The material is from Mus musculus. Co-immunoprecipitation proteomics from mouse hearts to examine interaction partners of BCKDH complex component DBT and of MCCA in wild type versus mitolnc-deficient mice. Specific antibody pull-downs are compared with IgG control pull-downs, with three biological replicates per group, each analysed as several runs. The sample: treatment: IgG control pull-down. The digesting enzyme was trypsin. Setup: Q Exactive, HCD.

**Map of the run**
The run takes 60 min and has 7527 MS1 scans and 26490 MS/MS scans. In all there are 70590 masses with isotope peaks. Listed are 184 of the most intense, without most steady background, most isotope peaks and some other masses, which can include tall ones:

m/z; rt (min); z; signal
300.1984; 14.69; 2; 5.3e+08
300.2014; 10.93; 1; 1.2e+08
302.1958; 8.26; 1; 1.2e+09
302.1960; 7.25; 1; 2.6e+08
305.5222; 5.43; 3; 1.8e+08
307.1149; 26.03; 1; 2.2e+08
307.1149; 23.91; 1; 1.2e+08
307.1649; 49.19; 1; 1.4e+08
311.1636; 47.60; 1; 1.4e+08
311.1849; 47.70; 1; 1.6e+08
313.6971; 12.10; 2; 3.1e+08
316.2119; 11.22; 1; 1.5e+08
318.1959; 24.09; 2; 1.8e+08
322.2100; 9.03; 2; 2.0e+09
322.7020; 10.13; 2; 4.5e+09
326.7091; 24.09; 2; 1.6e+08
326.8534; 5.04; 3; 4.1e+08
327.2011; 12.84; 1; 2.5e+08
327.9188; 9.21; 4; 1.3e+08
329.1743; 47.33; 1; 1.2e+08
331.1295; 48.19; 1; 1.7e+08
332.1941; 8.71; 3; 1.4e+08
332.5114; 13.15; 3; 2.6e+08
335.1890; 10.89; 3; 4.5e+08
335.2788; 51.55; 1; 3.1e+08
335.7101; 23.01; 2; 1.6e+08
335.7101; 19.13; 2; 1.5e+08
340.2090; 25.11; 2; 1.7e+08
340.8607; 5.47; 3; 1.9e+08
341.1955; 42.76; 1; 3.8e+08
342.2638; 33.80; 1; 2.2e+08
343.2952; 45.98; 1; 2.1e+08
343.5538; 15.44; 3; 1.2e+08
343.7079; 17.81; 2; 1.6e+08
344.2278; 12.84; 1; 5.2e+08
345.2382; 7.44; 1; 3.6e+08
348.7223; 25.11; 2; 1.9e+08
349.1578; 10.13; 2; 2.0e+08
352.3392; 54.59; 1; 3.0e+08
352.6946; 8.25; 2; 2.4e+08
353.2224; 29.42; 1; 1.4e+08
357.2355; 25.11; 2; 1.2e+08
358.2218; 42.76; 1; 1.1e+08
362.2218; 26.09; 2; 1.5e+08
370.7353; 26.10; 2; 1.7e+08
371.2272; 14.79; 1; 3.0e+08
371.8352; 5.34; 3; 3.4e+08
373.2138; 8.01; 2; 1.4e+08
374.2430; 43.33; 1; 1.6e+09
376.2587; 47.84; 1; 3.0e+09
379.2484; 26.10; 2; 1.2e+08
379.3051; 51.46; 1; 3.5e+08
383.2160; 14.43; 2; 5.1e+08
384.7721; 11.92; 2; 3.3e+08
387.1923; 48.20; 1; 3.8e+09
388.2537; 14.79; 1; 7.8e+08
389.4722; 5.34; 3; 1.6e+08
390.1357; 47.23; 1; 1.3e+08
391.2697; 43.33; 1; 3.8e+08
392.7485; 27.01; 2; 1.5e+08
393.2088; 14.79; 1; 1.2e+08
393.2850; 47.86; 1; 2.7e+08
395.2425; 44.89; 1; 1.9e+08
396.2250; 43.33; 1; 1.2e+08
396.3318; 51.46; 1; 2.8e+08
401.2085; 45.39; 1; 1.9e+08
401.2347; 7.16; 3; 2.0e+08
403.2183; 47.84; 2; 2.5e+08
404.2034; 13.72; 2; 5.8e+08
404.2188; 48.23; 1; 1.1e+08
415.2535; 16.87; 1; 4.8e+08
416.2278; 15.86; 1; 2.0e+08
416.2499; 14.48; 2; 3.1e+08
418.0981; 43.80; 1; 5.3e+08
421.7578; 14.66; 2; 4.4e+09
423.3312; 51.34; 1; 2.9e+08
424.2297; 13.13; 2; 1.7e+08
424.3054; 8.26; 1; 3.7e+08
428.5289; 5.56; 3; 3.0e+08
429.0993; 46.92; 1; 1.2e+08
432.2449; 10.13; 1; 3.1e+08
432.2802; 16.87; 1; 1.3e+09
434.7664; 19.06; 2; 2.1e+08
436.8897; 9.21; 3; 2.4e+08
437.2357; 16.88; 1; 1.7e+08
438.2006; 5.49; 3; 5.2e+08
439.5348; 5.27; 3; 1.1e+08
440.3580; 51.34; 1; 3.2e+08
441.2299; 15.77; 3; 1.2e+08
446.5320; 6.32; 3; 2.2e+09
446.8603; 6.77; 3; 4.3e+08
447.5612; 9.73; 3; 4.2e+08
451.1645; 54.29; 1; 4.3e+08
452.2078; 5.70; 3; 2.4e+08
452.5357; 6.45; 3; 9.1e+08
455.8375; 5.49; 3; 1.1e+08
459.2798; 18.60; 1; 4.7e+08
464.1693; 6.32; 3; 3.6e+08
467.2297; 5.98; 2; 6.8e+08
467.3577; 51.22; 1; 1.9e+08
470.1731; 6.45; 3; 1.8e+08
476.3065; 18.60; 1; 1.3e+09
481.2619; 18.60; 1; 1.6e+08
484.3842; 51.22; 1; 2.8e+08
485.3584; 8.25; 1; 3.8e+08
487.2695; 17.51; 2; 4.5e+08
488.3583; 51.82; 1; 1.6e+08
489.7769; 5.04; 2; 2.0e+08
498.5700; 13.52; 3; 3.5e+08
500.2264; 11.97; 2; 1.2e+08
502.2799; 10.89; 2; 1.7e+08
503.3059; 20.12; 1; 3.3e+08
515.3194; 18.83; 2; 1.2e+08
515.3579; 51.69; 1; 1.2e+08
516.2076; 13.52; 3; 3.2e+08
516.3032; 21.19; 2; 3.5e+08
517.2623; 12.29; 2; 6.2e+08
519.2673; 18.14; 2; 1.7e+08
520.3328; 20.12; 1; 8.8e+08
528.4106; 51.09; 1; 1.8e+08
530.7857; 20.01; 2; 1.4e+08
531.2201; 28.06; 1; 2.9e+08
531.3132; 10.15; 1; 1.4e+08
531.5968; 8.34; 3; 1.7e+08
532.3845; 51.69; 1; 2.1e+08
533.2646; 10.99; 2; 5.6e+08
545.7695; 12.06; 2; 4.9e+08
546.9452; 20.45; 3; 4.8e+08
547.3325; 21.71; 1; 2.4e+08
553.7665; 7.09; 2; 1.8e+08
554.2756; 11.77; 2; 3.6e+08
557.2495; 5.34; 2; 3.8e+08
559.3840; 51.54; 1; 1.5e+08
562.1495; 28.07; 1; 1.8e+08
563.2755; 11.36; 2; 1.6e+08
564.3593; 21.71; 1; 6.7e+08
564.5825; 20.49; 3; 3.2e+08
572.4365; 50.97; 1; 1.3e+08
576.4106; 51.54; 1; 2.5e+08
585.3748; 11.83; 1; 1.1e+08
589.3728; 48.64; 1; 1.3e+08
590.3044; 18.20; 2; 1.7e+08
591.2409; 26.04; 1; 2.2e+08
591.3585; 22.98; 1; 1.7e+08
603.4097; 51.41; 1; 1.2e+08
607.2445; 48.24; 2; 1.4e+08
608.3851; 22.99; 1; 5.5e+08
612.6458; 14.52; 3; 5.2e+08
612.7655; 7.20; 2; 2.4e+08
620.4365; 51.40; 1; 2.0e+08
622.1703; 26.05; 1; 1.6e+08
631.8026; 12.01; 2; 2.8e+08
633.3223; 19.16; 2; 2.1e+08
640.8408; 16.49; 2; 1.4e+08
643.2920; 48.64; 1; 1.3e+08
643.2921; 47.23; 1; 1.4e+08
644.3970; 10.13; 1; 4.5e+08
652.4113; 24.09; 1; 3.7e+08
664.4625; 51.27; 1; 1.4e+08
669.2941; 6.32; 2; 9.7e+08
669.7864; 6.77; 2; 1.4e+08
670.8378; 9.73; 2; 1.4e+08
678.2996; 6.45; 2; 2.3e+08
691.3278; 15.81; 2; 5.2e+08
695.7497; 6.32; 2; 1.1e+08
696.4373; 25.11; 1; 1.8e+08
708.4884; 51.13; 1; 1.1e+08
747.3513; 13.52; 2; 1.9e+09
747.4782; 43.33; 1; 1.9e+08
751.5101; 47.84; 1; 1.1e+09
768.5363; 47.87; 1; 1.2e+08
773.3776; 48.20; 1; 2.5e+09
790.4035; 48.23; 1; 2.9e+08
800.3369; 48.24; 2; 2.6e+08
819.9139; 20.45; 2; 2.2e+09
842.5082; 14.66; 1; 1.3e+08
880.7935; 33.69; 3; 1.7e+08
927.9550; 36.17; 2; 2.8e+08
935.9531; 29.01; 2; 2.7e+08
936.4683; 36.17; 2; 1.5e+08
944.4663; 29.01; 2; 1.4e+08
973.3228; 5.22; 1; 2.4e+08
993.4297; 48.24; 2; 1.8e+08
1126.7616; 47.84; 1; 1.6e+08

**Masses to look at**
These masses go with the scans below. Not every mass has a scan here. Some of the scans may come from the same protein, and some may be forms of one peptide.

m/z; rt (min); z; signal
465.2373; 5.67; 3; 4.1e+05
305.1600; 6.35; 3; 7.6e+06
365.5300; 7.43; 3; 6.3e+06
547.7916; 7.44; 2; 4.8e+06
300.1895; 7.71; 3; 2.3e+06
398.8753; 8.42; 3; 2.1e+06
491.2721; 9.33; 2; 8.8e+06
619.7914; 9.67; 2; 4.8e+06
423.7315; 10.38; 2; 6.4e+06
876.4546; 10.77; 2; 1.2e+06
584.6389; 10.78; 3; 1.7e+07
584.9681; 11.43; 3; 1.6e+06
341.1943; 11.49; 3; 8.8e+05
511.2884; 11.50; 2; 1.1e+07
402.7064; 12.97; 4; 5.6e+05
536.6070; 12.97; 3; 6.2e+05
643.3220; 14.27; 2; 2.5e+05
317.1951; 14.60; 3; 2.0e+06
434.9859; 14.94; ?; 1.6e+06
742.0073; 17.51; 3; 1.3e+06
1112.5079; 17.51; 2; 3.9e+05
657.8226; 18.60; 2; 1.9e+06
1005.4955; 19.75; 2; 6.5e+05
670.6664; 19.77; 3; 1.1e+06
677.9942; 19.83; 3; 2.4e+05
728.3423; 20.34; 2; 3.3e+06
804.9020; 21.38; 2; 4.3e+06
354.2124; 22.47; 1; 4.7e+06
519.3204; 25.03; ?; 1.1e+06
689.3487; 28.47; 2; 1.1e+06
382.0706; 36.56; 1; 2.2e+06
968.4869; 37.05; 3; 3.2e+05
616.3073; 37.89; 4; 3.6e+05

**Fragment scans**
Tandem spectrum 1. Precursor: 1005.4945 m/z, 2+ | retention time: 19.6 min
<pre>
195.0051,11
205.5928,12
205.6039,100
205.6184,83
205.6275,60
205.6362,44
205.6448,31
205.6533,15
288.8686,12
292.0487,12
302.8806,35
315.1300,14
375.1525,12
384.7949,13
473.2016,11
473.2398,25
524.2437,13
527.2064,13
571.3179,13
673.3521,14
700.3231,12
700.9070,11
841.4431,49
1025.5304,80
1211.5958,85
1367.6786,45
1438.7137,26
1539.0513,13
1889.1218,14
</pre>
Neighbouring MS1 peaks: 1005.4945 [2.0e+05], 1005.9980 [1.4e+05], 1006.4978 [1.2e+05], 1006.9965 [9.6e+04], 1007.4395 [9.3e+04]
Peaks accounted for:
- 473.2398: y3 +YYK
- 673.3521: y5 +TV
- 841.4431: y7 +PA
- 1025.5304: y9 +PS
- 1211.5958: y11 +GE
- 1367.6786: y13 +GV
- 1438.7137: y14 +A
- 700.3231: b8
- 315.1300: internal-AEN
Matches:
1. VSAENAAGVGEPSPATVYYK [90%]

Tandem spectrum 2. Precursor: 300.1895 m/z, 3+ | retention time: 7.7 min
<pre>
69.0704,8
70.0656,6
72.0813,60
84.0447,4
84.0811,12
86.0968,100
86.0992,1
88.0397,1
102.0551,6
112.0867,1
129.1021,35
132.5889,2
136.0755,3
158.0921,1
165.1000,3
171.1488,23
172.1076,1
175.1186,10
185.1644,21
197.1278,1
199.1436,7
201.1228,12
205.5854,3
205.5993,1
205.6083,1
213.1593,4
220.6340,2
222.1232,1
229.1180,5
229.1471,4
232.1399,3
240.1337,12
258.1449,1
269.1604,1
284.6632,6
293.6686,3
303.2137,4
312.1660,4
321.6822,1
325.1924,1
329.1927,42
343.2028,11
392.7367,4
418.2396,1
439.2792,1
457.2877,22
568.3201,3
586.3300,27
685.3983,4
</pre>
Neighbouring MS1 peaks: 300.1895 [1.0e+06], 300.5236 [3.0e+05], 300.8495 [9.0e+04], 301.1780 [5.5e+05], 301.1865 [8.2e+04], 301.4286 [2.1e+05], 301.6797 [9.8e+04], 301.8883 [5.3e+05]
Peaks accounted for:
- 175.1186: y1 +R
- 232.1399: y2 +G
- 329.1927: y3 +P
- 165.1000: y3++
- 457.2877: y4 +K
- 229.1471: y4++
- 586.3300: y5 +E
- 293.6686: y5++
- 685.3983: y6 +V
- 343.2028: y6++
- 392.7367: y7++ +V
- 213.1593: b2 +IV
- 158.0921: y1-NH3
- 312.1660: y3-NH3
- 439.2792: y4-H2O
- 220.6340: y4-NH3++
- 568.3201: y5-H2O
- 284.6632: y5-H2O++
- 185.1644: a2
- 171.1488: internal-VV-CO
- 199.1436: internal-VV
- 201.1228: internal-VE-CO
- 229.1180: internal-VE
- 240.1337: internal-EK-H2O
- 258.1449: internal-EK
- 70.0656: immonium P
- 72.0813: immonium V
- 84.0447: immonium E-H2O
- 84.0811: immonium K-NH3
- 86.0968: immonium L/I
- 102.0551: immonium E
- 112.0867: immonium R-NH3
Matches:
1. IVVEKPGR selected as M+1 [99%]

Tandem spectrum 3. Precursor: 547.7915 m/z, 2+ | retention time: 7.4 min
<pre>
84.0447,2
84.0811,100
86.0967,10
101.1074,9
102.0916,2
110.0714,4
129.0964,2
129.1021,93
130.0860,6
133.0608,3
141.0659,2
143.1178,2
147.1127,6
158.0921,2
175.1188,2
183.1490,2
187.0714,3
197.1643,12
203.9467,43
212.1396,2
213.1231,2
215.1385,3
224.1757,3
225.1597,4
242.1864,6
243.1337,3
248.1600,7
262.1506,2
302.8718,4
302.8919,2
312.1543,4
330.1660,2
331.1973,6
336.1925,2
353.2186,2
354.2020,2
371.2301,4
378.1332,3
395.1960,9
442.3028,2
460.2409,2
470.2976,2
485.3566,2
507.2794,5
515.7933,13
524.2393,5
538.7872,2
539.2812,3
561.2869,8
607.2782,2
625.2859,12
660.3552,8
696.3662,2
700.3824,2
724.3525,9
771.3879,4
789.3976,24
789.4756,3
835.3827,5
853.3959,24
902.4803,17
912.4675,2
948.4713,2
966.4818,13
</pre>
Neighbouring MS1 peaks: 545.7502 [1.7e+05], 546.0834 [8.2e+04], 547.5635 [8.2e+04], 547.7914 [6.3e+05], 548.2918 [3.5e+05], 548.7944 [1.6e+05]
Peaks accounted for:
- 147.1127: y1 +K
- 248.1600: y2 +T
- 395.1960: y3 +M(ox)
- 524.2393: y4 +E
- 625.2859: y5 +T
- 724.3525: y6 +V
- 853.3959: y7 +E
- 966.4818: y8 +L
- 242.1864: b2 +KL
- 371.2301: b3 +E
- 470.2976: b4 +V
- 700.3824: b6 +TE
- 948.4713: b8 +M(ox)T
- 129.1021: y1-H2O
- 130.0860: y1-NH3
- 331.1973: y3-CH4SO
- 460.2409: y4-CH4SO
- 561.2869: y5-CH4SO
- 607.2782: y5-H2O
- 660.3552: y6-CH4SO
- 789.3976: y7-CH4SO
- 835.3827: y7-H2O
- 902.4803: y8-CH4SO
- 224.1757: b2-H2O
- 225.1597: b2-NH3
- 353.2186: b3-H2O
- 354.2020: b3-NH3
- 101.1074: a1
- 442.3028: a4
- 515.7933: prec-CH4SO++
- 538.7872: prec-H2O++
- 539.2812: prec-NH3++
- 312.1543: internal-EVT-H2O
- 330.1660: internal-EVT
- 378.1332: internal-TEM(ox)
- 84.0447: immonium E-H2O
- 84.0811: immonium K-NH3
- 86.0967: immonium L/I
Matches:
1. KLEVTEM(ox)TK [99%]

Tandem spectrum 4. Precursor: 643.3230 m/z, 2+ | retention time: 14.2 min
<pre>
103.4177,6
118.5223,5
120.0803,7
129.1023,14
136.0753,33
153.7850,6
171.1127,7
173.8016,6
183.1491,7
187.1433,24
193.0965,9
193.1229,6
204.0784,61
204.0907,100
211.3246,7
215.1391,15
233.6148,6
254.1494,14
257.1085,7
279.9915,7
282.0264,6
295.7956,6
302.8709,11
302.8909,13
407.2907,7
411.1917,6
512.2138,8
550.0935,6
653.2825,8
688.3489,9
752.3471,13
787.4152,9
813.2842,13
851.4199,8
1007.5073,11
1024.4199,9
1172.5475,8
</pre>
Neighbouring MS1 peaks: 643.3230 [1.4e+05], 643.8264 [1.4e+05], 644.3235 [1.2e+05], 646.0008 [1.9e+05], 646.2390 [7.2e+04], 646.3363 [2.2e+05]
Peaks accounted for:
- 653.2825: y5
- 752.3471: y6 +V
- 851.4199: y7 +V
- 1172.5475: y10 +TGY
- 215.1391: b2 +IT
- 129.1023: y1-H2O
- 688.3489: y6-CH4SO
- 787.4152: y7-CH4SO
- 1007.5073: y9-CH4SO
- 254.1494: b3-H2O
- 187.1433: a2
- 136.0753: immonium Y
Matches:
1. ITGYVVEM(ox)Q(deam)TK [95%]

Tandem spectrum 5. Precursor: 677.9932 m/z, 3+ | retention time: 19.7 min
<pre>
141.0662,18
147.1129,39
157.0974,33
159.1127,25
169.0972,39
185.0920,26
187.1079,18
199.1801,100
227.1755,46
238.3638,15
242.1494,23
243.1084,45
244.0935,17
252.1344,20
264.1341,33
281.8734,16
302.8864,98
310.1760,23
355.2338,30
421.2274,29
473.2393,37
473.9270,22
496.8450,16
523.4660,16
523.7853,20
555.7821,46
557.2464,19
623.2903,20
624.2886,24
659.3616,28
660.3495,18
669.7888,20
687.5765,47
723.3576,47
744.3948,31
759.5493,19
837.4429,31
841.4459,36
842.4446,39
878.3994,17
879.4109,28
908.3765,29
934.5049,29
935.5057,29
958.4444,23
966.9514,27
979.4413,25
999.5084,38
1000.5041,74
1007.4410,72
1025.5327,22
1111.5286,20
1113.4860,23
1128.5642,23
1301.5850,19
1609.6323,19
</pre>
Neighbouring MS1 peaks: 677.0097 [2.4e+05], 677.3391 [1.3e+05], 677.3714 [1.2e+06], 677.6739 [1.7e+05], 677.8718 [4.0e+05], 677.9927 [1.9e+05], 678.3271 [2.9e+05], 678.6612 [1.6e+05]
Peaks accounted for:
- 147.1129: y1 +K
- 310.1760: y2 +Y
- 473.2393: y3 +Y
- 744.3948: y6 +ATV
- 841.4459: y7 +P
- 421.2274: y7++
- 1025.5327: y9 +PS
- 966.9514: y19++
- 187.1079: b2 +VS
- 878.3994: b10
- 1007.4410: b11 +E
- 879.4109: y17-NH3++
- 958.4444: y19-NH3++
- 169.0972: b2-H2O
- 159.1127: a2
- 979.4413: a11
Matches:
1. VSAENAAGVGEPSPATVYYK, carrying a sodium ion in place of a proton (+21.982 Da) at an undetermined site [40%]

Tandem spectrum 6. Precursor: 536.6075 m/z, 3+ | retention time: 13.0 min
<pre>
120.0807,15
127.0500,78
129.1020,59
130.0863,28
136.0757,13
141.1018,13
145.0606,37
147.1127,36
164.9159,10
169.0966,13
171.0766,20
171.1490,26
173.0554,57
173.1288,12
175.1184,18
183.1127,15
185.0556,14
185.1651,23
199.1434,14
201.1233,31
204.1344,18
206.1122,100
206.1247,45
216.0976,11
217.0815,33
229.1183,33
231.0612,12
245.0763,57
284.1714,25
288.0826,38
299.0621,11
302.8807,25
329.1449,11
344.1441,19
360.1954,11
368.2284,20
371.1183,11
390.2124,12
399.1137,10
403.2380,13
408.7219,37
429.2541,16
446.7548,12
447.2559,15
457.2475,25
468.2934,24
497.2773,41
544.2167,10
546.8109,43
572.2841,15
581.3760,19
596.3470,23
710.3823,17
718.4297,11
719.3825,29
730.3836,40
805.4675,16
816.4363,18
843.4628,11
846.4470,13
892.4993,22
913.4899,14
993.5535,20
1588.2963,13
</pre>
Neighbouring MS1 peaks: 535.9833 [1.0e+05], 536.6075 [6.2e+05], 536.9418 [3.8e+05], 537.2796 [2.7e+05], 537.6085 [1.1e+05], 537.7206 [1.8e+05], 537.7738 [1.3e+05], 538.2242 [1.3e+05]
Peaks accounted for:
- 147.1127: y1 +K
- 284.1714: y2 +H
- 468.2934: y4 +AI
- 581.3760: y5 +L
- 718.4297: y6 +H
- 805.4675: y7 +S
- 403.2380: y7++
- 892.4993: y8 +S
- 446.7548: y8++
- 993.5535: y9 +T
- 497.2773: y9++
- 546.8109: y10++ +V
- 596.3470: y11++ +V
- 173.0554: b2 +GD
- 288.0826: b3 +D
- 129.1020: y1-H2O
- 130.0863: y1-NH3
- 399.1137: b4-H2O
- 145.0606: a2
- 344.1441: internal-DEV
Matches:
1. GDDEVVTSSHLAIHK [99%]

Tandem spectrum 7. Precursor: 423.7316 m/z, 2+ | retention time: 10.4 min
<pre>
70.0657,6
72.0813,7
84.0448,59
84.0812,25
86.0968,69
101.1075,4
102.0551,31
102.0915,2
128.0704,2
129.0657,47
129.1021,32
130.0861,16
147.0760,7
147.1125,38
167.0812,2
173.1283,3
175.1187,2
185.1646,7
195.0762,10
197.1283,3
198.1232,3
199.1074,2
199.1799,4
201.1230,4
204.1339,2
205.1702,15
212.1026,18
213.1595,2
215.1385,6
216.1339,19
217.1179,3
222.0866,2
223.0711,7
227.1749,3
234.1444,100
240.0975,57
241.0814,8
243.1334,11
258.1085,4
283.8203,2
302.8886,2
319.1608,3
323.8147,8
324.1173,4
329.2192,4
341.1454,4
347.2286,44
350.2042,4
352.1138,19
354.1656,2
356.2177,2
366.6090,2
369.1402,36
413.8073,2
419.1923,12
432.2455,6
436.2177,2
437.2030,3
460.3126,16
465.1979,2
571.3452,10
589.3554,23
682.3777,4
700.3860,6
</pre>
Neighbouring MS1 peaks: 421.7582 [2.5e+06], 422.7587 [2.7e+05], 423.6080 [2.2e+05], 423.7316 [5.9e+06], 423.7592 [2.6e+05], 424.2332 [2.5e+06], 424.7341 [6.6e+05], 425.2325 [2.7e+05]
Peaks accounted for:
- 147.1125: y1 +K
- 234.1444: y2 +S
- 347.2286: y3 +L
- 460.3126: y4 +L
- 589.3554: y5 +E
- 258.1085: b2 +EQ
- 129.1021: y1-H2O
- 130.0861: y1-NH3
- 216.1339: y2-H2O
- 217.1179: y2-NH3
- 329.2192: y3-H2O
- 571.3452: y5-H2O
- 700.3860: y6-NH3
- 350.2042: y6-H2O++
- 240.0975: b2-H2O
- 241.0814: b2-NH3
- 369.1402: b3-H2O
- 102.0551: a1
- 173.1283: internal-LS-CO
- 199.1799: internal-LL-CO
- 201.1230: internal-LS
- 215.1385: internal-EL-CO
- 227.1749: internal-LL
- 243.1334: internal-EL
- 356.2177: internal-ELL
- 84.0448: immonium E-H2O
- 84.0812: immonium K-NH3
- 86.0968: immonium L/I
- 101.1075: immonium K
Matches:
1. EQELLSK [99%]

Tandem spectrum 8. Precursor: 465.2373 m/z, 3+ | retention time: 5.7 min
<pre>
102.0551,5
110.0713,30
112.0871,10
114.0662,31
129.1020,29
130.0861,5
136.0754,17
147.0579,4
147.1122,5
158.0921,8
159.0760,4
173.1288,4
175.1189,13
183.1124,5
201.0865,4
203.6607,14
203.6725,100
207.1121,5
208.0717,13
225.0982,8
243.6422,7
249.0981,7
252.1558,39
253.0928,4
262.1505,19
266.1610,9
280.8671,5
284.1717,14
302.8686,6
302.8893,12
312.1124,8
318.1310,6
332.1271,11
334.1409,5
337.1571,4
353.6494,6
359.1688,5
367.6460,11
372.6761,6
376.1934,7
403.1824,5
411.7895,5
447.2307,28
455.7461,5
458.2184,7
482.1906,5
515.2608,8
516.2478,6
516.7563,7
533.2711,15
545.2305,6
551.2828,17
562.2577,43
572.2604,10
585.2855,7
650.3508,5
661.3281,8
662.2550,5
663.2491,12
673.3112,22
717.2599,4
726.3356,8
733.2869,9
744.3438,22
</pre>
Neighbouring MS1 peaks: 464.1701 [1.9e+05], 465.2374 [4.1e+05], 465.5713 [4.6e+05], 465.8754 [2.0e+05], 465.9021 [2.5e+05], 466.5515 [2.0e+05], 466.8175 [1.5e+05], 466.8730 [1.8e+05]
Peaks accounted for:
- 147.1122: y1 +K
- 284.1717: y2 +H
- 458.2184: y3 +C(pam)
- 572.2604: y4 +N
- 673.3112: y5 +T
- 337.1571: y5++
- 744.3438: y6 +A
- 372.6761: y6++
- 516.2478: y9++ +STV
- 551.2828: b5
- 650.3508: b6 +V
- 129.1020: y1-H2O
- 130.0861: y1-NH3
- 266.1610: y2-H2O
- 726.3356: y6-H2O
- 183.1124: b2-NH3
- 533.2711: b5-H2O
- 110.0713: immonium H
- 136.0754: immonium Y
Matches:
1. KAYSTVATNC(pam)HK [90%]

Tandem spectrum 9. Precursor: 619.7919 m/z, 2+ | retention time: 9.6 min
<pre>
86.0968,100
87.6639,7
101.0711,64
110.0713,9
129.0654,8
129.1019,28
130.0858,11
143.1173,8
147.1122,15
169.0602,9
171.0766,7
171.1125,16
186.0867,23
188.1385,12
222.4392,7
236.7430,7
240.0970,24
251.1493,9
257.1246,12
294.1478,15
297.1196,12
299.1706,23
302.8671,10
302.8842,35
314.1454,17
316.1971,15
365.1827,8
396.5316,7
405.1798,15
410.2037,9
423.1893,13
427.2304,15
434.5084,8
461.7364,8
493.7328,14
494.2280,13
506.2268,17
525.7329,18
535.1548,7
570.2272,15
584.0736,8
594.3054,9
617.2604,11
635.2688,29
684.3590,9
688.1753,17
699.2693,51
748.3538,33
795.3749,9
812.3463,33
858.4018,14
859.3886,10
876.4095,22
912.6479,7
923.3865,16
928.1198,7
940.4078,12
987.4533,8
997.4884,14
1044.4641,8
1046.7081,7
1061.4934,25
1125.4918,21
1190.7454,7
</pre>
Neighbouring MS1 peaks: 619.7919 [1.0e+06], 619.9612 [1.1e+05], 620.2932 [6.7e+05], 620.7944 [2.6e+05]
Peaks accounted for:
- 147.1122: y1 +K
- 294.1478: y2 +M(ox)
- 423.1893: y3 +E
- 570.2272: y4 +M(ox)
- 699.2693: y5 +E
- 812.3463: y6 +I
- 940.4078: y7 +Q
- 1125.4918: y9 +GQ
- 171.1125: b2 +IG
- 299.1706: b3 +Q
- 427.2304: b4 +Q
- 129.1019: y1-H2O
- 130.0858: y1-NH3
- 405.1798: y3-H2O
- 506.2268: y4-CH4SO
- 635.2688: y5-CH4SO
- 748.3538: y6-CH4SO
- 876.4095: y7-CH4SO
- 923.3865: y7-NH3
- 525.7329: y8-H2O++
- 1061.4934: y9-CH4SO
- 410.2037: b4-NH3
- 143.1173: a2
- 314.1454: internal-GQQ
- 86.0968: immonium L/I
- 101.0711: immonium Q
Matches:
1. IGQQIEM(ox)EM(ox)K [99%]

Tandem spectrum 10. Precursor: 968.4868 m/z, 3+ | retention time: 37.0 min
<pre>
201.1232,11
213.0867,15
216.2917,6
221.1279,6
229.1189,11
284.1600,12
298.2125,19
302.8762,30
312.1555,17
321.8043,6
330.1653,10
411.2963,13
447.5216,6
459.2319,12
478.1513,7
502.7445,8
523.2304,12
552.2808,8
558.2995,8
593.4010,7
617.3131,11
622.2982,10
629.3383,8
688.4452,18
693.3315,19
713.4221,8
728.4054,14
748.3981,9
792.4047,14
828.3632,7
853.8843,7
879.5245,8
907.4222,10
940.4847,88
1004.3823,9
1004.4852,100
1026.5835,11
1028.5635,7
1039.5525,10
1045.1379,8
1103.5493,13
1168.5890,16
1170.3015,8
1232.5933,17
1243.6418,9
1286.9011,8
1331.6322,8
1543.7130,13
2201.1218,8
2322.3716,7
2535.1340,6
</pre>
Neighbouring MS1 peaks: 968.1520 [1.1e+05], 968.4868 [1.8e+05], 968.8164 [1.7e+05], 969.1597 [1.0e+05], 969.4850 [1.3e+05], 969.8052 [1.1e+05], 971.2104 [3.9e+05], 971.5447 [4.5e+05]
Peaks accounted for:
- 523.2304: y4
- 622.2982: y5 +V
- 693.3315: y6 +A
- 792.4047: y7 +V
- 907.4222: y8 +D
- 1004.4852: y9 +P
- 502.7445: y9++
- 1103.5493: y10 +V
- 552.2808: y10++
- 1232.5933: y11 +E
- 298.2125: b3 +ALL
- 411.2963: b4 +L
- 713.4221: b7 +SQS
- 1026.5835: b10 +LAE
- 1243.6418: b12 +GC(cam)
- 459.2319: y4-CH4SO
- 558.2995: y5-CH4SO
- 629.3383: y6-CH4SO
- 728.4054: y7-CH4SO
- 940.4847: y9-CH4SO
- 1039.5525: y10-CH4SO
- 1168.5890: y11-CH4SO
- 879.5245: b9-H2O
- 201.1232: internal-LS
- 213.0867: internal-PD
- 229.1189: internal-VE
- 312.1555: internal-VPD
- 330.1653: internal-ESL
Matches:
1. ALLLSQSLAEGC(cam)VESLEVPDVAVSNM(ox)R [99%]

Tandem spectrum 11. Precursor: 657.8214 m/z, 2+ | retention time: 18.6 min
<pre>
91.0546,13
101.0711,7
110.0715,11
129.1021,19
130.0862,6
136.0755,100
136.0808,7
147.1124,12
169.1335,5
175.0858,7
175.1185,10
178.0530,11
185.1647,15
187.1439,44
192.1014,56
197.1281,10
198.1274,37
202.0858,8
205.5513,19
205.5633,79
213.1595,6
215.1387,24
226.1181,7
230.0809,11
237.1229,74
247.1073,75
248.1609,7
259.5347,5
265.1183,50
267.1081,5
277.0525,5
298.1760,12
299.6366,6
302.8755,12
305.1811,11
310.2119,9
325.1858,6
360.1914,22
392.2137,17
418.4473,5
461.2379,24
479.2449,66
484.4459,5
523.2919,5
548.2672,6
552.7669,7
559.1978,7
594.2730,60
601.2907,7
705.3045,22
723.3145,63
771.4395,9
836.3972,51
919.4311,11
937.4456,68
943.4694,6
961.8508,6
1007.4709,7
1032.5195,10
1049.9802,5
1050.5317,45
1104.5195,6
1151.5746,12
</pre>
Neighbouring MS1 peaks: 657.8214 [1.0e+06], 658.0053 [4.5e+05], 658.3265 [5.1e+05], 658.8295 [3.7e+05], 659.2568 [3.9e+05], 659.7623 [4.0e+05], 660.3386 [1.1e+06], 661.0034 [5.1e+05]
Peaks accounted for:
- 147.1124: y1 +K
- 248.1609: y2 +T
- 305.1811: y3 +G
- 392.2137: y4 +S
- 594.2730: y6 +N(deam)S
- 723.3145: y7 +E
- 937.4456: y9 +TL
- 1050.5317: y10 +L
- 1151.5746: y11 +T
- 265.1183: b2 +YT
- 479.2449: b4 +LT
- 836.3972: b7 +LEN(deam)
- 129.1021: y1-H2O
- 130.0862: y1-NH3
- 705.3045: y7-H2O
- 919.4311: y9-H2O
- 1032.5195: y10-H2O
- 247.1073: b2-H2O
- 360.1914: b3-H2O
- 461.2379: b4-H2O
- 237.1229: a2
- 187.1439: internal-TL-CO
- 197.1281: internal-TL-H2O
- 215.1387: internal-TL
- 136.0755: immonium Y
Matches:
1. YTLTLEN(deam)SSGTK [98%]

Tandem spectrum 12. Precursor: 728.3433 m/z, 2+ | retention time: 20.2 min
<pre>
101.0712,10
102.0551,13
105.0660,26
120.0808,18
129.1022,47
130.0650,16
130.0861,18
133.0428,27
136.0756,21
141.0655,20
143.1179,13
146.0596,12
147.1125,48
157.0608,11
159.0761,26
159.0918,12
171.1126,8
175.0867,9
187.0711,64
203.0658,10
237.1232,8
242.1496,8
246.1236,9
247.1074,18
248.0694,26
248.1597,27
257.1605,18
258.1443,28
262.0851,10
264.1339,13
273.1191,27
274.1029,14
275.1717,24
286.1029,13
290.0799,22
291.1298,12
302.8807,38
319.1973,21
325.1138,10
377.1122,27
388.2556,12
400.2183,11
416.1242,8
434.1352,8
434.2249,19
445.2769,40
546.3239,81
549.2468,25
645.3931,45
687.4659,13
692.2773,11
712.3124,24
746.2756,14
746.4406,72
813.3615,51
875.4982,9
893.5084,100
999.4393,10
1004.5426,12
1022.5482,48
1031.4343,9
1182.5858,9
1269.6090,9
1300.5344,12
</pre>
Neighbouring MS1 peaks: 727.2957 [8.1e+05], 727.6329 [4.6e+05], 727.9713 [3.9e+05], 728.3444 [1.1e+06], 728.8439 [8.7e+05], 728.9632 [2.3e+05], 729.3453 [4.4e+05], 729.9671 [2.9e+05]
Peaks accounted for:
- 147.1125: y1 +K
- 275.1717: y2 +Q
- 388.2556: y3 +L
- 445.2769: y4 +G
- 546.3239: y5 +T
- 645.3931: y6 +V
- 746.4406: y7 +T
- 893.5084: y8 +F
- 1022.5482: y9 +E
- 1182.5858: y10 +C(cam)
- 1269.6090: y11 +S
- 187.0711: b2 +AD
- 274.1029: b3 +S
- 434.1352: b4 +C(cam)
- 129.1022: y1-H2O
- 130.0861: y1-NH3
- 257.1605: y2-H2O
- 258.1443: y2-NH3
- 875.4982: y8-H2O
- 1004.5426: y9-H2O
- 416.1242: b4-H2O
- 159.0761: a2
- 143.1179: internal-GL-CO
- 171.1126: internal-GL
- 203.0658: internal-DS
- 242.1496: internal-LQ
- 248.0694: internal-SC(cam)
- 262.0851: internal-C(cam)E-CO
- 290.0799: internal-C(cam)E
- 377.1122: internal-SC(cam)E
- 400.2183: internal-TGLQ
- 101.0712: immonium Q
- 102.0551: immonium E
- 120.0808: immonium F
- 133.0428: immonium C(cam)
Matches:
1. ADSC(cam)EFTVTGLQK [99%]

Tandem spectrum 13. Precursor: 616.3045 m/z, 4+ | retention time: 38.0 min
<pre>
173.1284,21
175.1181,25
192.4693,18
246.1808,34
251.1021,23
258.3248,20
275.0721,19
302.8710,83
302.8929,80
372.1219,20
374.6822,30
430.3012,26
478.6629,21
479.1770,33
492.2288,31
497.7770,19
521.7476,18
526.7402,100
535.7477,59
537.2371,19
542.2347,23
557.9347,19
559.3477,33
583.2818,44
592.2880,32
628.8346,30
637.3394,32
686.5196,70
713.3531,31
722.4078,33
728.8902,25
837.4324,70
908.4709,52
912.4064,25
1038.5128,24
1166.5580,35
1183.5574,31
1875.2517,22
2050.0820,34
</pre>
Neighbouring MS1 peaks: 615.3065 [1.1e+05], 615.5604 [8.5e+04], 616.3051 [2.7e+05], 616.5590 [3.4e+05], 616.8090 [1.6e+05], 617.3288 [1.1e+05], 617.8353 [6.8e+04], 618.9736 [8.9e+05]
Peaks accounted for:
- 246.1808: y2 +VK
- 430.3012: y4 +AL
- 559.3477: y5 +E
- 722.4078: y6 +Y
- 837.4324: y7 +D
- 908.4709: y8 +A
- 1166.5580: y10 +EE
- 912.4064: b9
- 492.2288: b10++ +A
- 535.7477: b11++ +S
- 1183.5574: b12 +L
- 592.2880: b12++
- 713.3531: b14++ +LE
- 526.7402: b11-H2O++
- 583.2818: b12-H2O++
- 479.1770: internal-EADY
Matches:
1. NKHGETSASASLLEEADYEALVK [99%]

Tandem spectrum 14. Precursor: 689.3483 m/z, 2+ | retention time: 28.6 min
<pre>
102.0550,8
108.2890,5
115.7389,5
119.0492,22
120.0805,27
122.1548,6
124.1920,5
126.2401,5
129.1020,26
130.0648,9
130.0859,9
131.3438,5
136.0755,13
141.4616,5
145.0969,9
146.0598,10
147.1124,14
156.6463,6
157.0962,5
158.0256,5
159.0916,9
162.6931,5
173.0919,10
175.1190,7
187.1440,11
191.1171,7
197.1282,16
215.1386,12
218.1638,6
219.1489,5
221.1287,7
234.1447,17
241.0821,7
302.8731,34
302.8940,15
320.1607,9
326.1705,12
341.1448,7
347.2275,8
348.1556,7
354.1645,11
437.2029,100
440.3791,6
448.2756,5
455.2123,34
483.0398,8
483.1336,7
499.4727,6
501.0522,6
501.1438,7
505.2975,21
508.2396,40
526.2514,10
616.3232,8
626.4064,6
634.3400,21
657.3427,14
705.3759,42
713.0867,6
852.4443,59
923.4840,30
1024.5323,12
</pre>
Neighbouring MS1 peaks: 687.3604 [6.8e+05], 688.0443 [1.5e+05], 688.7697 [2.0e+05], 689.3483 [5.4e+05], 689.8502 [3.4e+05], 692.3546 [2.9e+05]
Peaks accounted for:
- 147.1124: y1 +K
- 234.1447: y2 +S
- 347.2275: y3 +I
- 448.2756: y4 +T
- 505.2975: y5 +G
- 634.3400: y6 +E
- 705.3759: y7 +A
- 852.4443: y8 +F
- 923.4840: y9 +A
- 1024.5323: y10 +T
- 241.0821: b2 +(pyro)-QE
- 354.1645: b3 +I
- 455.2123: b4 +T
- 526.2514: b5 +A
- 129.1020: y1-H2O
- 130.0859: y1-NH3
- 616.3232: y6-H2O
- 437.2029: b4-H2O
- 508.2396: b5-H2O
- 326.1705: a3
- 145.0969: internal-TA-CO
- 173.0919: internal-TA
- 187.1440: internal-IT-CO
- 197.1282: internal-IT-H2O
- 215.1386: internal-IT
- 320.1607: internal-TAF
- 348.1556: internal-FAE
- 102.0550: immonium E
- 120.0805: immonium F
Matches:
1. (pyro)-QEITAFAEGTISK [99%]

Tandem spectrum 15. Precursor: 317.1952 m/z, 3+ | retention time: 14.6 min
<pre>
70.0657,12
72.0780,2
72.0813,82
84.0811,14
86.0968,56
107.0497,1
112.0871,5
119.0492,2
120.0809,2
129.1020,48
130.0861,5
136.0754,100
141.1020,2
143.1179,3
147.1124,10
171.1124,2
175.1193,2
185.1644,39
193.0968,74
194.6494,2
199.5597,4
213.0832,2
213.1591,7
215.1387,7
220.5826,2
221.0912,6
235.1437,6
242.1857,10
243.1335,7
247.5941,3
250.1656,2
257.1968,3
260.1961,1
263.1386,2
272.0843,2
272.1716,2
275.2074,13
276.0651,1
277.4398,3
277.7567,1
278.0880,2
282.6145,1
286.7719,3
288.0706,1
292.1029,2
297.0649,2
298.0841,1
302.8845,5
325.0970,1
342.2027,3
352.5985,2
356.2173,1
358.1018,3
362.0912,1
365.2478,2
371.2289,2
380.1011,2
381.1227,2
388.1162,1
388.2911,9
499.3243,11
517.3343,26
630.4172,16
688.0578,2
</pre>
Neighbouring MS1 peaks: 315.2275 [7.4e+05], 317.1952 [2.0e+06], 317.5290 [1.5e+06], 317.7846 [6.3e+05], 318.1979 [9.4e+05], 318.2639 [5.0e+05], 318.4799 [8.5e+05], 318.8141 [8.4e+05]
Peaks accounted for:
- 147.1124: y1 +K
- 275.2074: y2 +K
- 388.2911: y3 +L
- 194.6494: y3++
- 517.3343: y4 +E
- 630.4172: y5 +I
- 365.2478: y6++ +V
- 221.0912: b2 +GY
- 129.1020: y1-H2O
- 130.0861: y1-NH3
- 257.1968: y2-H2O
- 499.3243: y4-H2O
- 250.1656: y4-H2O++
- 193.0968: a2
- 185.1644: internal-VI-CO
- 213.1591: internal-VI
- 215.1387: internal-IE-CO
- 235.1437: internal-YV-CO
- 242.1857: internal-LK
- 243.1335: internal-IE
- 263.1386: internal-YV
- 342.2027: internal-VIE
- 356.2173: internal-IEL
- 371.2289: internal-ELK
- 72.0813: immonium V
- 84.0811: immonium K-NH3
- 86.0968: immonium L/I
- 136.0754: immonium Y
Matches:
1. GYVIELKK [99%]

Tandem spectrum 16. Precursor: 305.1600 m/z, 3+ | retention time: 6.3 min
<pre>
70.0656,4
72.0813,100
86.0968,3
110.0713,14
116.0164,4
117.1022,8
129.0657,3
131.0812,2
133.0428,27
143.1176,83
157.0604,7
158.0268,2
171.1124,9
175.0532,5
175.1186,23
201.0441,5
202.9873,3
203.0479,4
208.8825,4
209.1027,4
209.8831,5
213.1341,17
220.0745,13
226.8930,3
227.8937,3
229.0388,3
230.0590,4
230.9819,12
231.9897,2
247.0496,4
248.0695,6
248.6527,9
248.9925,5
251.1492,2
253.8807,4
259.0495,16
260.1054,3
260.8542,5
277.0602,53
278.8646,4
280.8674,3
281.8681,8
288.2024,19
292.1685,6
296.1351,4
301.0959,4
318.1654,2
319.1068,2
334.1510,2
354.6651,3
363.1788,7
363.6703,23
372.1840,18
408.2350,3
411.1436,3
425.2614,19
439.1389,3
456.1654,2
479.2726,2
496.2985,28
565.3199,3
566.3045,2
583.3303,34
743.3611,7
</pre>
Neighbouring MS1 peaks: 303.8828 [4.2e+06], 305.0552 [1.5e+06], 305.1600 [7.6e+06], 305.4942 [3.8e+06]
Peaks accounted for:
- 175.1186: y1 +R
- 288.2024: y2 +L
- 425.2614: y3 +H
- 213.1341: y3++
- 496.2985: y4 +A
- 248.6527: y4++
- 583.3303: y5 +S
- 292.1685: y5++
- 743.3611: y6 +C(cam)
- 372.1840: y6++
- 171.1124: b2 +AV
- 408.2350: y3-NH3
- 479.2726: y4-NH3
- 565.3199: y5-H2O
- 566.3045: y5-NH3
- 363.1788: y6-H2O++
- 363.6703: y6-NH3++
- 143.1176: a2
- 209.1027: internal-AH
- 220.0745: internal-C(cam)S-CO
- 230.0590: internal-C(cam)S-H2O
- 248.0695: internal-C(cam)S
- 251.1492: internal-HL
- 260.1054: internal-VC(cam)
- 296.1351: internal-SAH
- 301.0959: internal-C(cam)SA-H2O
- 319.1068: internal-C(cam)SA
- 456.1654: internal-C(cam)SAH
- 72.0813: immonium V
- 86.0968: immonium L/I
- 110.0713: immonium H
- 133.0428: immonium C(cam)
Matches:
1. AVC(cam)SAHLR [99%]

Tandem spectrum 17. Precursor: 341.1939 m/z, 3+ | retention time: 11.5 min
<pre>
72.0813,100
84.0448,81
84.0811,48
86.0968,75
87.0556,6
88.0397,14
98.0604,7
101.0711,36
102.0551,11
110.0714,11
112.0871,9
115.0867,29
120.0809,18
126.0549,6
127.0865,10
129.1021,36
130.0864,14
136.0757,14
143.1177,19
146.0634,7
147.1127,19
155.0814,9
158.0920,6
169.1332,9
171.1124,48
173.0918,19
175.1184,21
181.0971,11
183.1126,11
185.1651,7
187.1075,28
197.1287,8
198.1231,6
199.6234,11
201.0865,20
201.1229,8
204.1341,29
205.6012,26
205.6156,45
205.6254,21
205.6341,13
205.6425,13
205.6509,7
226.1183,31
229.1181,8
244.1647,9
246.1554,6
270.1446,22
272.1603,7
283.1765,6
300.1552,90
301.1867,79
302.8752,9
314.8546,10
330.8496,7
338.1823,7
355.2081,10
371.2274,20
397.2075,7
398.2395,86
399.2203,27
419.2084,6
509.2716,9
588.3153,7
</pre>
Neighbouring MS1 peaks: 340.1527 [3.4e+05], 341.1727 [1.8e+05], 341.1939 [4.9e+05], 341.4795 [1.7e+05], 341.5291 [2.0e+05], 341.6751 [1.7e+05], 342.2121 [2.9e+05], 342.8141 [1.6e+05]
Peaks accounted for:
- 147.1127: y1 +K
- 204.1341: y2 +G
- 301.1867: y3 +P
- 398.2395: y4 +P
- 199.6234: y4++
- 171.1124: b2 +VA
- 300.1552: b3 +E
- 399.2203: b4 +V
- 129.1021: y1-H2O
- 130.0864: y1-NH3
- 187.1075: y2-NH3
- 283.1765: y3-H2O
- 509.2716: y5-NH3
- 143.1177: a2
- 272.1603: a3
- 371.2274: a4
- 127.0865: internal-PG-CO
- 155.0814: internal-PG
- 169.1332: internal-VP-CO
- 173.0918: internal-AE-CO
- 197.1287: internal-VP
- 198.1231: internal-PQ-CO
- 201.0865: internal-AE
- 201.1229: internal-EV-CO
- 226.1183: internal-PQ
- 229.1181: internal-EV
- 397.2075: internal-AEVP
- 72.0813: immonium V
- 84.0448: immonium E-H2O
- 84.0811: immonium K-NH3
- 101.0711: immonium Q
- 102.0551: immonium E
Matches:
1. VAEVPQPPGK [99%]

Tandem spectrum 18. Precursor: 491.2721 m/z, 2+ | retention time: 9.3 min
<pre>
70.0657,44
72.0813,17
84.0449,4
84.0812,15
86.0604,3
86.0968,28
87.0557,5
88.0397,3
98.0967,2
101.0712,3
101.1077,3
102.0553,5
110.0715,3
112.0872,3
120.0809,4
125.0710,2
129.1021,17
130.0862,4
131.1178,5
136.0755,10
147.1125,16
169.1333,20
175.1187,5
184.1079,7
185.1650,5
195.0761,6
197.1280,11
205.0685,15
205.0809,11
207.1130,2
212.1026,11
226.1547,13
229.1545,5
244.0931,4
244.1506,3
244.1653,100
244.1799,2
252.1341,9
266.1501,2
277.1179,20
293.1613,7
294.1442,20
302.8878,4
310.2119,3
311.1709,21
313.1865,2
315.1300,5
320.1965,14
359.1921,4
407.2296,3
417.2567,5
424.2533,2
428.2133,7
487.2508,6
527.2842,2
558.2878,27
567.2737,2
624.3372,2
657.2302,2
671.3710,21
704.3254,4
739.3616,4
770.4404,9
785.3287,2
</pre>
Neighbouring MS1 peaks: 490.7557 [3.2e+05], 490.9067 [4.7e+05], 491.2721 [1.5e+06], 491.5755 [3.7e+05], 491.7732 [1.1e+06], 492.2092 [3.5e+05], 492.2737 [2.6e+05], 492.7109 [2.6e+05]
Peaks accounted for:
- 147.1125: y1 +K
- 244.1653: y2 +P
- 359.1921: y3 +D
- 487.2508: y4 +Q
- 558.2878: y5 +A
- 671.3710: y6 +I
- 770.4404: y7 +V
- 212.1026: b2 +NP
- 311.1709: b3 +V
- 424.2533: b4 +I
- 129.1021: y1-H2O
- 130.0862: y1-NH3
- 226.1547: y2-H2O
- 195.0761: b2-NH3
- 293.1613: b3-H2O
- 294.1442: b3-NH3
- 407.2296: b4-NH3
- 87.0557: a1
- 184.1079: a2
- 169.1333: internal-PV-CO
- 197.1280: internal-PV
- 244.0931: internal-QD
- 310.2119: internal-PVI
- 313.1865: internal-IAQ
- 315.1300: internal-AQD
- 428.2133: internal-IAQD
- 624.3372: internal-PVIAQD
- 70.0657: immonium P
- 72.0813: immonium V
- 84.0449: immonium Q-NH3
- 84.0812: immonium K-NH3
- 86.0968: immonium L/I
- 88.0397: immonium D
- 101.0712: immonium Q
- 101.1077: immonium K
Matches:
1. NPVIAQDPK [99%]

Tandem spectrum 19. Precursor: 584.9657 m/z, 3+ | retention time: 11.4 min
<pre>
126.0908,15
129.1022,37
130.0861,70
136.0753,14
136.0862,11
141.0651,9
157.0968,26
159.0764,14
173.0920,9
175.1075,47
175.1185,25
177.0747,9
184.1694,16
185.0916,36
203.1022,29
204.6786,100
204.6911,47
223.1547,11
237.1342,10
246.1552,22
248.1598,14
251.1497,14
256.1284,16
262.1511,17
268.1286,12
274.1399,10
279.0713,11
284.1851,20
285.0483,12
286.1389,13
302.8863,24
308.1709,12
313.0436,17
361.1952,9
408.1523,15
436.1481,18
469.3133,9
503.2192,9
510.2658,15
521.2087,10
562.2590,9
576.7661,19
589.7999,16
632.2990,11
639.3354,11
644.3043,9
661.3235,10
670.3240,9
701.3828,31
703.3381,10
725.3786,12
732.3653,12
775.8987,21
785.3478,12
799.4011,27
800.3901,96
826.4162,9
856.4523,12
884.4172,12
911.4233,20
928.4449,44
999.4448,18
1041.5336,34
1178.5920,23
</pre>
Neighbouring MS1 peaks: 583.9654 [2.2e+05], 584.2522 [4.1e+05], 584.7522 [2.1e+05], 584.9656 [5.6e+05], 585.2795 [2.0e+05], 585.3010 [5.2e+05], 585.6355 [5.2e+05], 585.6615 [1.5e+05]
Peaks accounted for:
- 175.1185: y1 +R
- 246.1552: y2 +A
- 632.2990: y5 +QEQ(deam)
- 703.3381: y6 +A
- 800.3901: y7 +P
- 928.4449: y8 +Q
- 1041.5336: y9 +I
- 1178.5920: y10 +H
- 589.7999: y10++
- 639.3354: y11++ +V
- 725.3786: y13++ +TA
- 775.8987: y14++ +T
- 826.4162: y15++ +T
- 203.1022: b2 +TT
- 911.4233: y8-NH3
- 185.0916: b2-H2O
- 286.1389: b3-H2O
- 175.1075: a2
- 256.1284: internal-TTA-H2O
- 274.1399: internal-TTA
- 308.1709: internal-AVH
Matches:
1. TTTTAVHIQPAQEQ(deam)AR [60%]
2. TTTTAVHIQPAQ(deam)EQAR [40%]
The site of the modification is ambiguous.

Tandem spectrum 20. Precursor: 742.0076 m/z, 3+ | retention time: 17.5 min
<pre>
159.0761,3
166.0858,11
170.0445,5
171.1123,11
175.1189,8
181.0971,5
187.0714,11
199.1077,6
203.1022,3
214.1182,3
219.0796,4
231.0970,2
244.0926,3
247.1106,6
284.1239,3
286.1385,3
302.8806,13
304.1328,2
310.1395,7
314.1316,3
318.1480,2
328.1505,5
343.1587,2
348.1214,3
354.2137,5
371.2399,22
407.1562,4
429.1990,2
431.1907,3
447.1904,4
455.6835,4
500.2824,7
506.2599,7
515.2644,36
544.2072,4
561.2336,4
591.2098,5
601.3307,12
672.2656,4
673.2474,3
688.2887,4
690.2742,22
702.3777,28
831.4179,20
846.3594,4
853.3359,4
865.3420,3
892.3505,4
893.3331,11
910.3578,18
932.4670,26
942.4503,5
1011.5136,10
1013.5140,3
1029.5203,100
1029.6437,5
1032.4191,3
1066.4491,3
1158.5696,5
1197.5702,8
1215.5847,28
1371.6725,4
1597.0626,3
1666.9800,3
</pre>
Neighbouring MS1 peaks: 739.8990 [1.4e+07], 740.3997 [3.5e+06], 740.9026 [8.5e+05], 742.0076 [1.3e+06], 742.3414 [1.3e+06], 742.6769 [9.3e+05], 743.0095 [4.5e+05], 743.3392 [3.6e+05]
Peaks accounted for:
- 175.1189: y1 +R
- 371.2399: y3 +PV
- 500.2824: y4 +E
- 601.3307: y5 +T
- 702.3777: y6 +T
- 831.4179: y7 +E
- 932.4670: y8 +T
- 1029.5203: y9 +P
- 515.2644: y9++
- 1158.5696: y10 +E
- 1215.5847: y11 +G
- 1371.6725: y13 +GV
- 247.1106: b2 +VM(ox)
- 318.1480: b3 +A
- 447.1904: b4 +E
- 561.2336: b5 +N
- 690.2742: b6 +E
- 853.3359: b7 +Y
- 910.3578: b8 +G
- 1066.4491: b10 +VG
- 354.2137: y3-NH3
- 1011.5136: y9-H2O
- 506.2599: y9-H2O++
- 1197.5702: y11-H2O
- 544.2072: b5-NH3
- 672.2656: b6-H2O
- 673.2474: b6-NH3
- 846.3594: b8-CH4SO
- 892.3505: b8-H2O
- 893.3331: b8-NH3
- 159.0761: internal-GE-CO
- 171.1123: internal-PT-CO
- 181.0971: internal-PT-H2O
- 187.0714: internal-GE
- 199.1077: internal-PT
- 203.1022: internal-TT
- 214.1182: internal-GVG
- 219.0796: internal-M(ox)A
- 231.0970: internal-TE
- 244.0926: internal-EN
- 284.1239: internal-GEP
- 286.1385: internal-VGE
- 310.1395: internal-EPT-H2O
- 328.1505: internal-EPT
- 343.1587: internal-GVGE
- 348.1214: internal-M(ox)AE
- 407.1562: internal-NEY
- 429.1990: internal-PTET
Matches:
1. VM(ox)AENEYGVGEPTETTEPVR [99%]

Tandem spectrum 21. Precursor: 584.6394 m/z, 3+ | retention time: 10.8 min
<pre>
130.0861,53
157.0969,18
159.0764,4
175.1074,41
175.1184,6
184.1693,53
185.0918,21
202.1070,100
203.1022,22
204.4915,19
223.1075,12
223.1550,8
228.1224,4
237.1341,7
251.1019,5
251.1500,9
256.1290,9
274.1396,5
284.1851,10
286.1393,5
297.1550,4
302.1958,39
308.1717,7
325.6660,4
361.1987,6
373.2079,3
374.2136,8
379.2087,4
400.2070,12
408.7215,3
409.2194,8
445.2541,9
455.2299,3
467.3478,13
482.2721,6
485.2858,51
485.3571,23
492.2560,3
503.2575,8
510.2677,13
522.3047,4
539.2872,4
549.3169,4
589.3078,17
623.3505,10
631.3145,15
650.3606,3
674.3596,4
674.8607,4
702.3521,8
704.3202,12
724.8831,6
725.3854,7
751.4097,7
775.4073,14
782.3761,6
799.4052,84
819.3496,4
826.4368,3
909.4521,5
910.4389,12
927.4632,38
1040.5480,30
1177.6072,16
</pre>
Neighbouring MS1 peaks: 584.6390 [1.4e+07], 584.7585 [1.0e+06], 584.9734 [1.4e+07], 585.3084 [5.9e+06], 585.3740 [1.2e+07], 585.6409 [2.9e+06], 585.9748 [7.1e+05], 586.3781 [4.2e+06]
Peaks accounted for:
- 175.1184: y1 +R
- 374.2136: y3 +QA
- 503.2575: y4 +E
- 631.3145: y5 +Q
- 702.3521: y6 +A
- 799.4052: y7 +P
- 400.2070: y7++
- 927.4632: y8 +Q
- 1040.5480: y9 +I
- 1177.6072: y10 +H
- 589.3078: y10++
- 674.3596: y12++ +AV
- 724.8831: y13++ +T
- 775.4073: y14++ +T
- 203.1022: b2 +TT
- 782.3761: y7-NH3
- 909.4521: y8-H2O
- 910.4389: y8-NH3
- 455.2299: y8-H2O++
- 185.0918: b2-H2O
- 286.1393: b3-H2O
- 175.1074: a2
- 223.1550: internal-HI-CO
- 237.1341: internal-VH
- 251.1500: internal-HI
- 256.1290: internal-TTA-H2O
- 274.1396: internal-TTA
- 297.1550: internal-QPA
- 308.1717: internal-AVH
- 373.2079: internal-TTAV
- 379.2087: internal-HIQ
- 409.2194: internal-TAVH
- 674.8607: y12++ isotope
- 725.3854: y13++ isotope
Matches:
1. TTTTAVHIQPAQEQAR [99%]

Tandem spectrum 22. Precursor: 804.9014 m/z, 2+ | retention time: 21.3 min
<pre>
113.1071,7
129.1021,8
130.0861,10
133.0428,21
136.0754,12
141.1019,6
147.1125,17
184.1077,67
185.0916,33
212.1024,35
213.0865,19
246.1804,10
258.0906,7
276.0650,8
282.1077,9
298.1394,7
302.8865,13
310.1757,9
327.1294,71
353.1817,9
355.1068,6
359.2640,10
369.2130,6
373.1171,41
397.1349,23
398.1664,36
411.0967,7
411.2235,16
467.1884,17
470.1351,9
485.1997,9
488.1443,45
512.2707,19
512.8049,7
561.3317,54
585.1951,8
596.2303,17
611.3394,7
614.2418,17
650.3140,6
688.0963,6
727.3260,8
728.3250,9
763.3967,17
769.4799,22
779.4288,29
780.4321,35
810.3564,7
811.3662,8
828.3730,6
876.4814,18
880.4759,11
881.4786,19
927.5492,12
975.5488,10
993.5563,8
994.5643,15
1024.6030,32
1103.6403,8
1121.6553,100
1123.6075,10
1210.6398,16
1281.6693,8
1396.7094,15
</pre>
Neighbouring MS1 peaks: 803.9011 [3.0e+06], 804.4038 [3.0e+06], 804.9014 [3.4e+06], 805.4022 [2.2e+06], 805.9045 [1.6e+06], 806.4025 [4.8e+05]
Peaks accounted for:
- 147.1125: y1 +K
- 246.1804: y2 +V
- 359.2640: y3 +I
- 769.4799: y7
- 927.5492: y9 +GT
- 1024.6030: y10 +P
- 512.8049: y10++
- 1121.6553: y11 +P
- 561.3317: y11++
- 1396.7094: y13 +C(cam)D
- 213.0865: b2 +DP
- 373.1171: b3 +C(cam)
- 488.1443: b4 +D
- 585.1951: b5 +P
- 129.1021: y1-H2O
- 130.0861: y1-NH3
- 1103.6403: y11-H2O
- 355.1068: b3-H2O
- 470.1351: b4-H2O
- 185.0916: a2
- 298.1394: internal-PEA
- 353.1817: internal-PPGT
- 411.2235: internal-PEAI
- 133.0428: immonium C(cam)
Matches:
1. DPC(cam)DPPGTPEAIIVK [99%]

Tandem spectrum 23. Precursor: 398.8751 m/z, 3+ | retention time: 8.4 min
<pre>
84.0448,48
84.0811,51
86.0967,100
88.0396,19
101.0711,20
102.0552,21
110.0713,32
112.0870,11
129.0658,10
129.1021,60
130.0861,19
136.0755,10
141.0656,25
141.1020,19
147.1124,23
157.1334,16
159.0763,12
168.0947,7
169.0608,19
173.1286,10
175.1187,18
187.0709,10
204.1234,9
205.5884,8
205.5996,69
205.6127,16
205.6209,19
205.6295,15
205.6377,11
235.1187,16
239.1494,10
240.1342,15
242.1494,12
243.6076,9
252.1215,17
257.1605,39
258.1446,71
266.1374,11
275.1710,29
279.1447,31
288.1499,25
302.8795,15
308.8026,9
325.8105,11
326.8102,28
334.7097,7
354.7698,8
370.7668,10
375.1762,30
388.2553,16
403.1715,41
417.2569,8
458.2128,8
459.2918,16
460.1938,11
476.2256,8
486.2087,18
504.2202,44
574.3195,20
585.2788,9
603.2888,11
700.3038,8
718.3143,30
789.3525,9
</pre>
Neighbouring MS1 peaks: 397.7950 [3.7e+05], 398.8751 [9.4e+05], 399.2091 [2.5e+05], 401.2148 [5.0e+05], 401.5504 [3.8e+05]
Peaks accounted for:
- 147.1124: y1 +K
- 275.1710: y2 +Q
- 388.2553: y3 +I
- 459.2918: y4 +A
- 574.3195: y5 +D
- 187.0709: b2 +EG
- 129.1021: y1-H2O
- 130.0861: y1-NH3
- 257.1605: y2-H2O
- 258.1446: y2-NH3
- 169.0608: b2-H2O
- 403.1715: b4-H2O
- 504.2202: b5-H2O
- 603.2888: b6-H2O
- 718.3143: b7-H2O
- 789.3525: b8-H2O
- 102.0552: a1
- 159.0763: a2
- 235.1187: internal-PH
- 242.1494: internal-IQ
- 84.0448: immonium E-H2O
- 84.0811: immonium K-NH3
- 86.0967: immonium L/I
- 88.0396: immonium D
- 101.0711: immonium Q
- 110.0713: immonium H
Matches:
1. EGPHTVDAIQK [99%]

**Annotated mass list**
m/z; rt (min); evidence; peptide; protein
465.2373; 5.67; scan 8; KAYSTVATNC(pam)HK; Ttn
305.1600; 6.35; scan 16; AVC(cam)SAHLR; Ttn
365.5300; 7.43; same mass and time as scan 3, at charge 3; KLEVTEM(ox)TK; Ttn
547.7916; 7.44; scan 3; KLEVTEM(ox)TK; Ttn
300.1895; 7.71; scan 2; IVVEKPGR selected as M+1; Ttn
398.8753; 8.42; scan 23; EGPHTVDAIQK; Dmd
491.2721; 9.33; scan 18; NPVIAQDPK; Ttn
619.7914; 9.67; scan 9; IGQQIEM(ox)EM(ox)K; Ttn
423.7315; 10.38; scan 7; EQELLSK; Ttn
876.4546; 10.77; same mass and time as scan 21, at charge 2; TTTTAVHIQPAQEQAR; Ttn
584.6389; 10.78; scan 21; TTTTAVHIQPAQEQAR; Ttn
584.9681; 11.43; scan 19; TTTTAVHIQPAQEQ(deam)AR (site uncertain); Ttn
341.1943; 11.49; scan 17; VAEVPQPPGK; Ttn
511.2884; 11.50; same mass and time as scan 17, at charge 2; VAEVPQPPGK; Ttn
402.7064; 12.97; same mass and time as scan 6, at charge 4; GDDEVVTSSHLAIHK; Ttn
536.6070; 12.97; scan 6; GDDEVVTSSHLAIHK; Ttn
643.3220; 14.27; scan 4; ITGYVVEM(ox)Q(deam)TK; Ttn
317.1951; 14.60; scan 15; GYVIELKK; Ttn
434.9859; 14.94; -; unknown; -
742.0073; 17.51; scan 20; VM(ox)AENEYGVGEPTETTEPVR; Ttn
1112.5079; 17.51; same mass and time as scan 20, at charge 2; VM(ox)AENEYGVGEPTETTEPVR; Ttn
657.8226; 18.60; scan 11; YTLTLEN(deam)SSGTK; Ttn
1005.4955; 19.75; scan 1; VSAENAAGVGEPSPATVYYK; Ttn
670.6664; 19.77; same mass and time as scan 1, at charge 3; VSAENAAGVGEPSPATVYYK; Ttn
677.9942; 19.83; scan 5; VSAENAAGVGEPSPATVYYK + a sodium ion in place of a proton (+21.982 Da) (site open) (only a guess); Ttn, if the peptide is right
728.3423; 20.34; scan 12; ADSC(cam)EFTVTGLQK; Ttn
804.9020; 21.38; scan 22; DPC(cam)DPPGTPEAIIVK; Ttn
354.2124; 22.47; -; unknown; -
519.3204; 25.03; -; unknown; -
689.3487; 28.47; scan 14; (pyro)-QEITAFAEGTISK; Ttn
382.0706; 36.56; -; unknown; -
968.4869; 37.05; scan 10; ALLLSQSLAEGC(cam)VESLEVPDVAVSNM(ox)R; Ttn
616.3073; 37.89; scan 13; NKHGETSASASLLEEADYEALVK; Ttn

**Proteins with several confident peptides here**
- Scans 1, 2, 3, 4, 6, 7, 8, 9, 10, 11, 12, 13, 14, 15, 16, 17, 18, 19, 20, 21 and 22: 20 peptides of Titin (Ttn, A2ASS6). These scans cover residues 452-467, 1162-1184, 3450-3459, 3590-3597, 3756-3768, 3925-3951, 4038-4044, 13039-13046, 14932-14944, 16358-16366, 20593-20601, 20724-20738, 22730-22749, 23785-23796, 24800-24811, 24916-24925, 25308-25322, 25682-25701, 26825-26832 and 27116-27126 of its 35213 residues. Scan 5 may belong here too.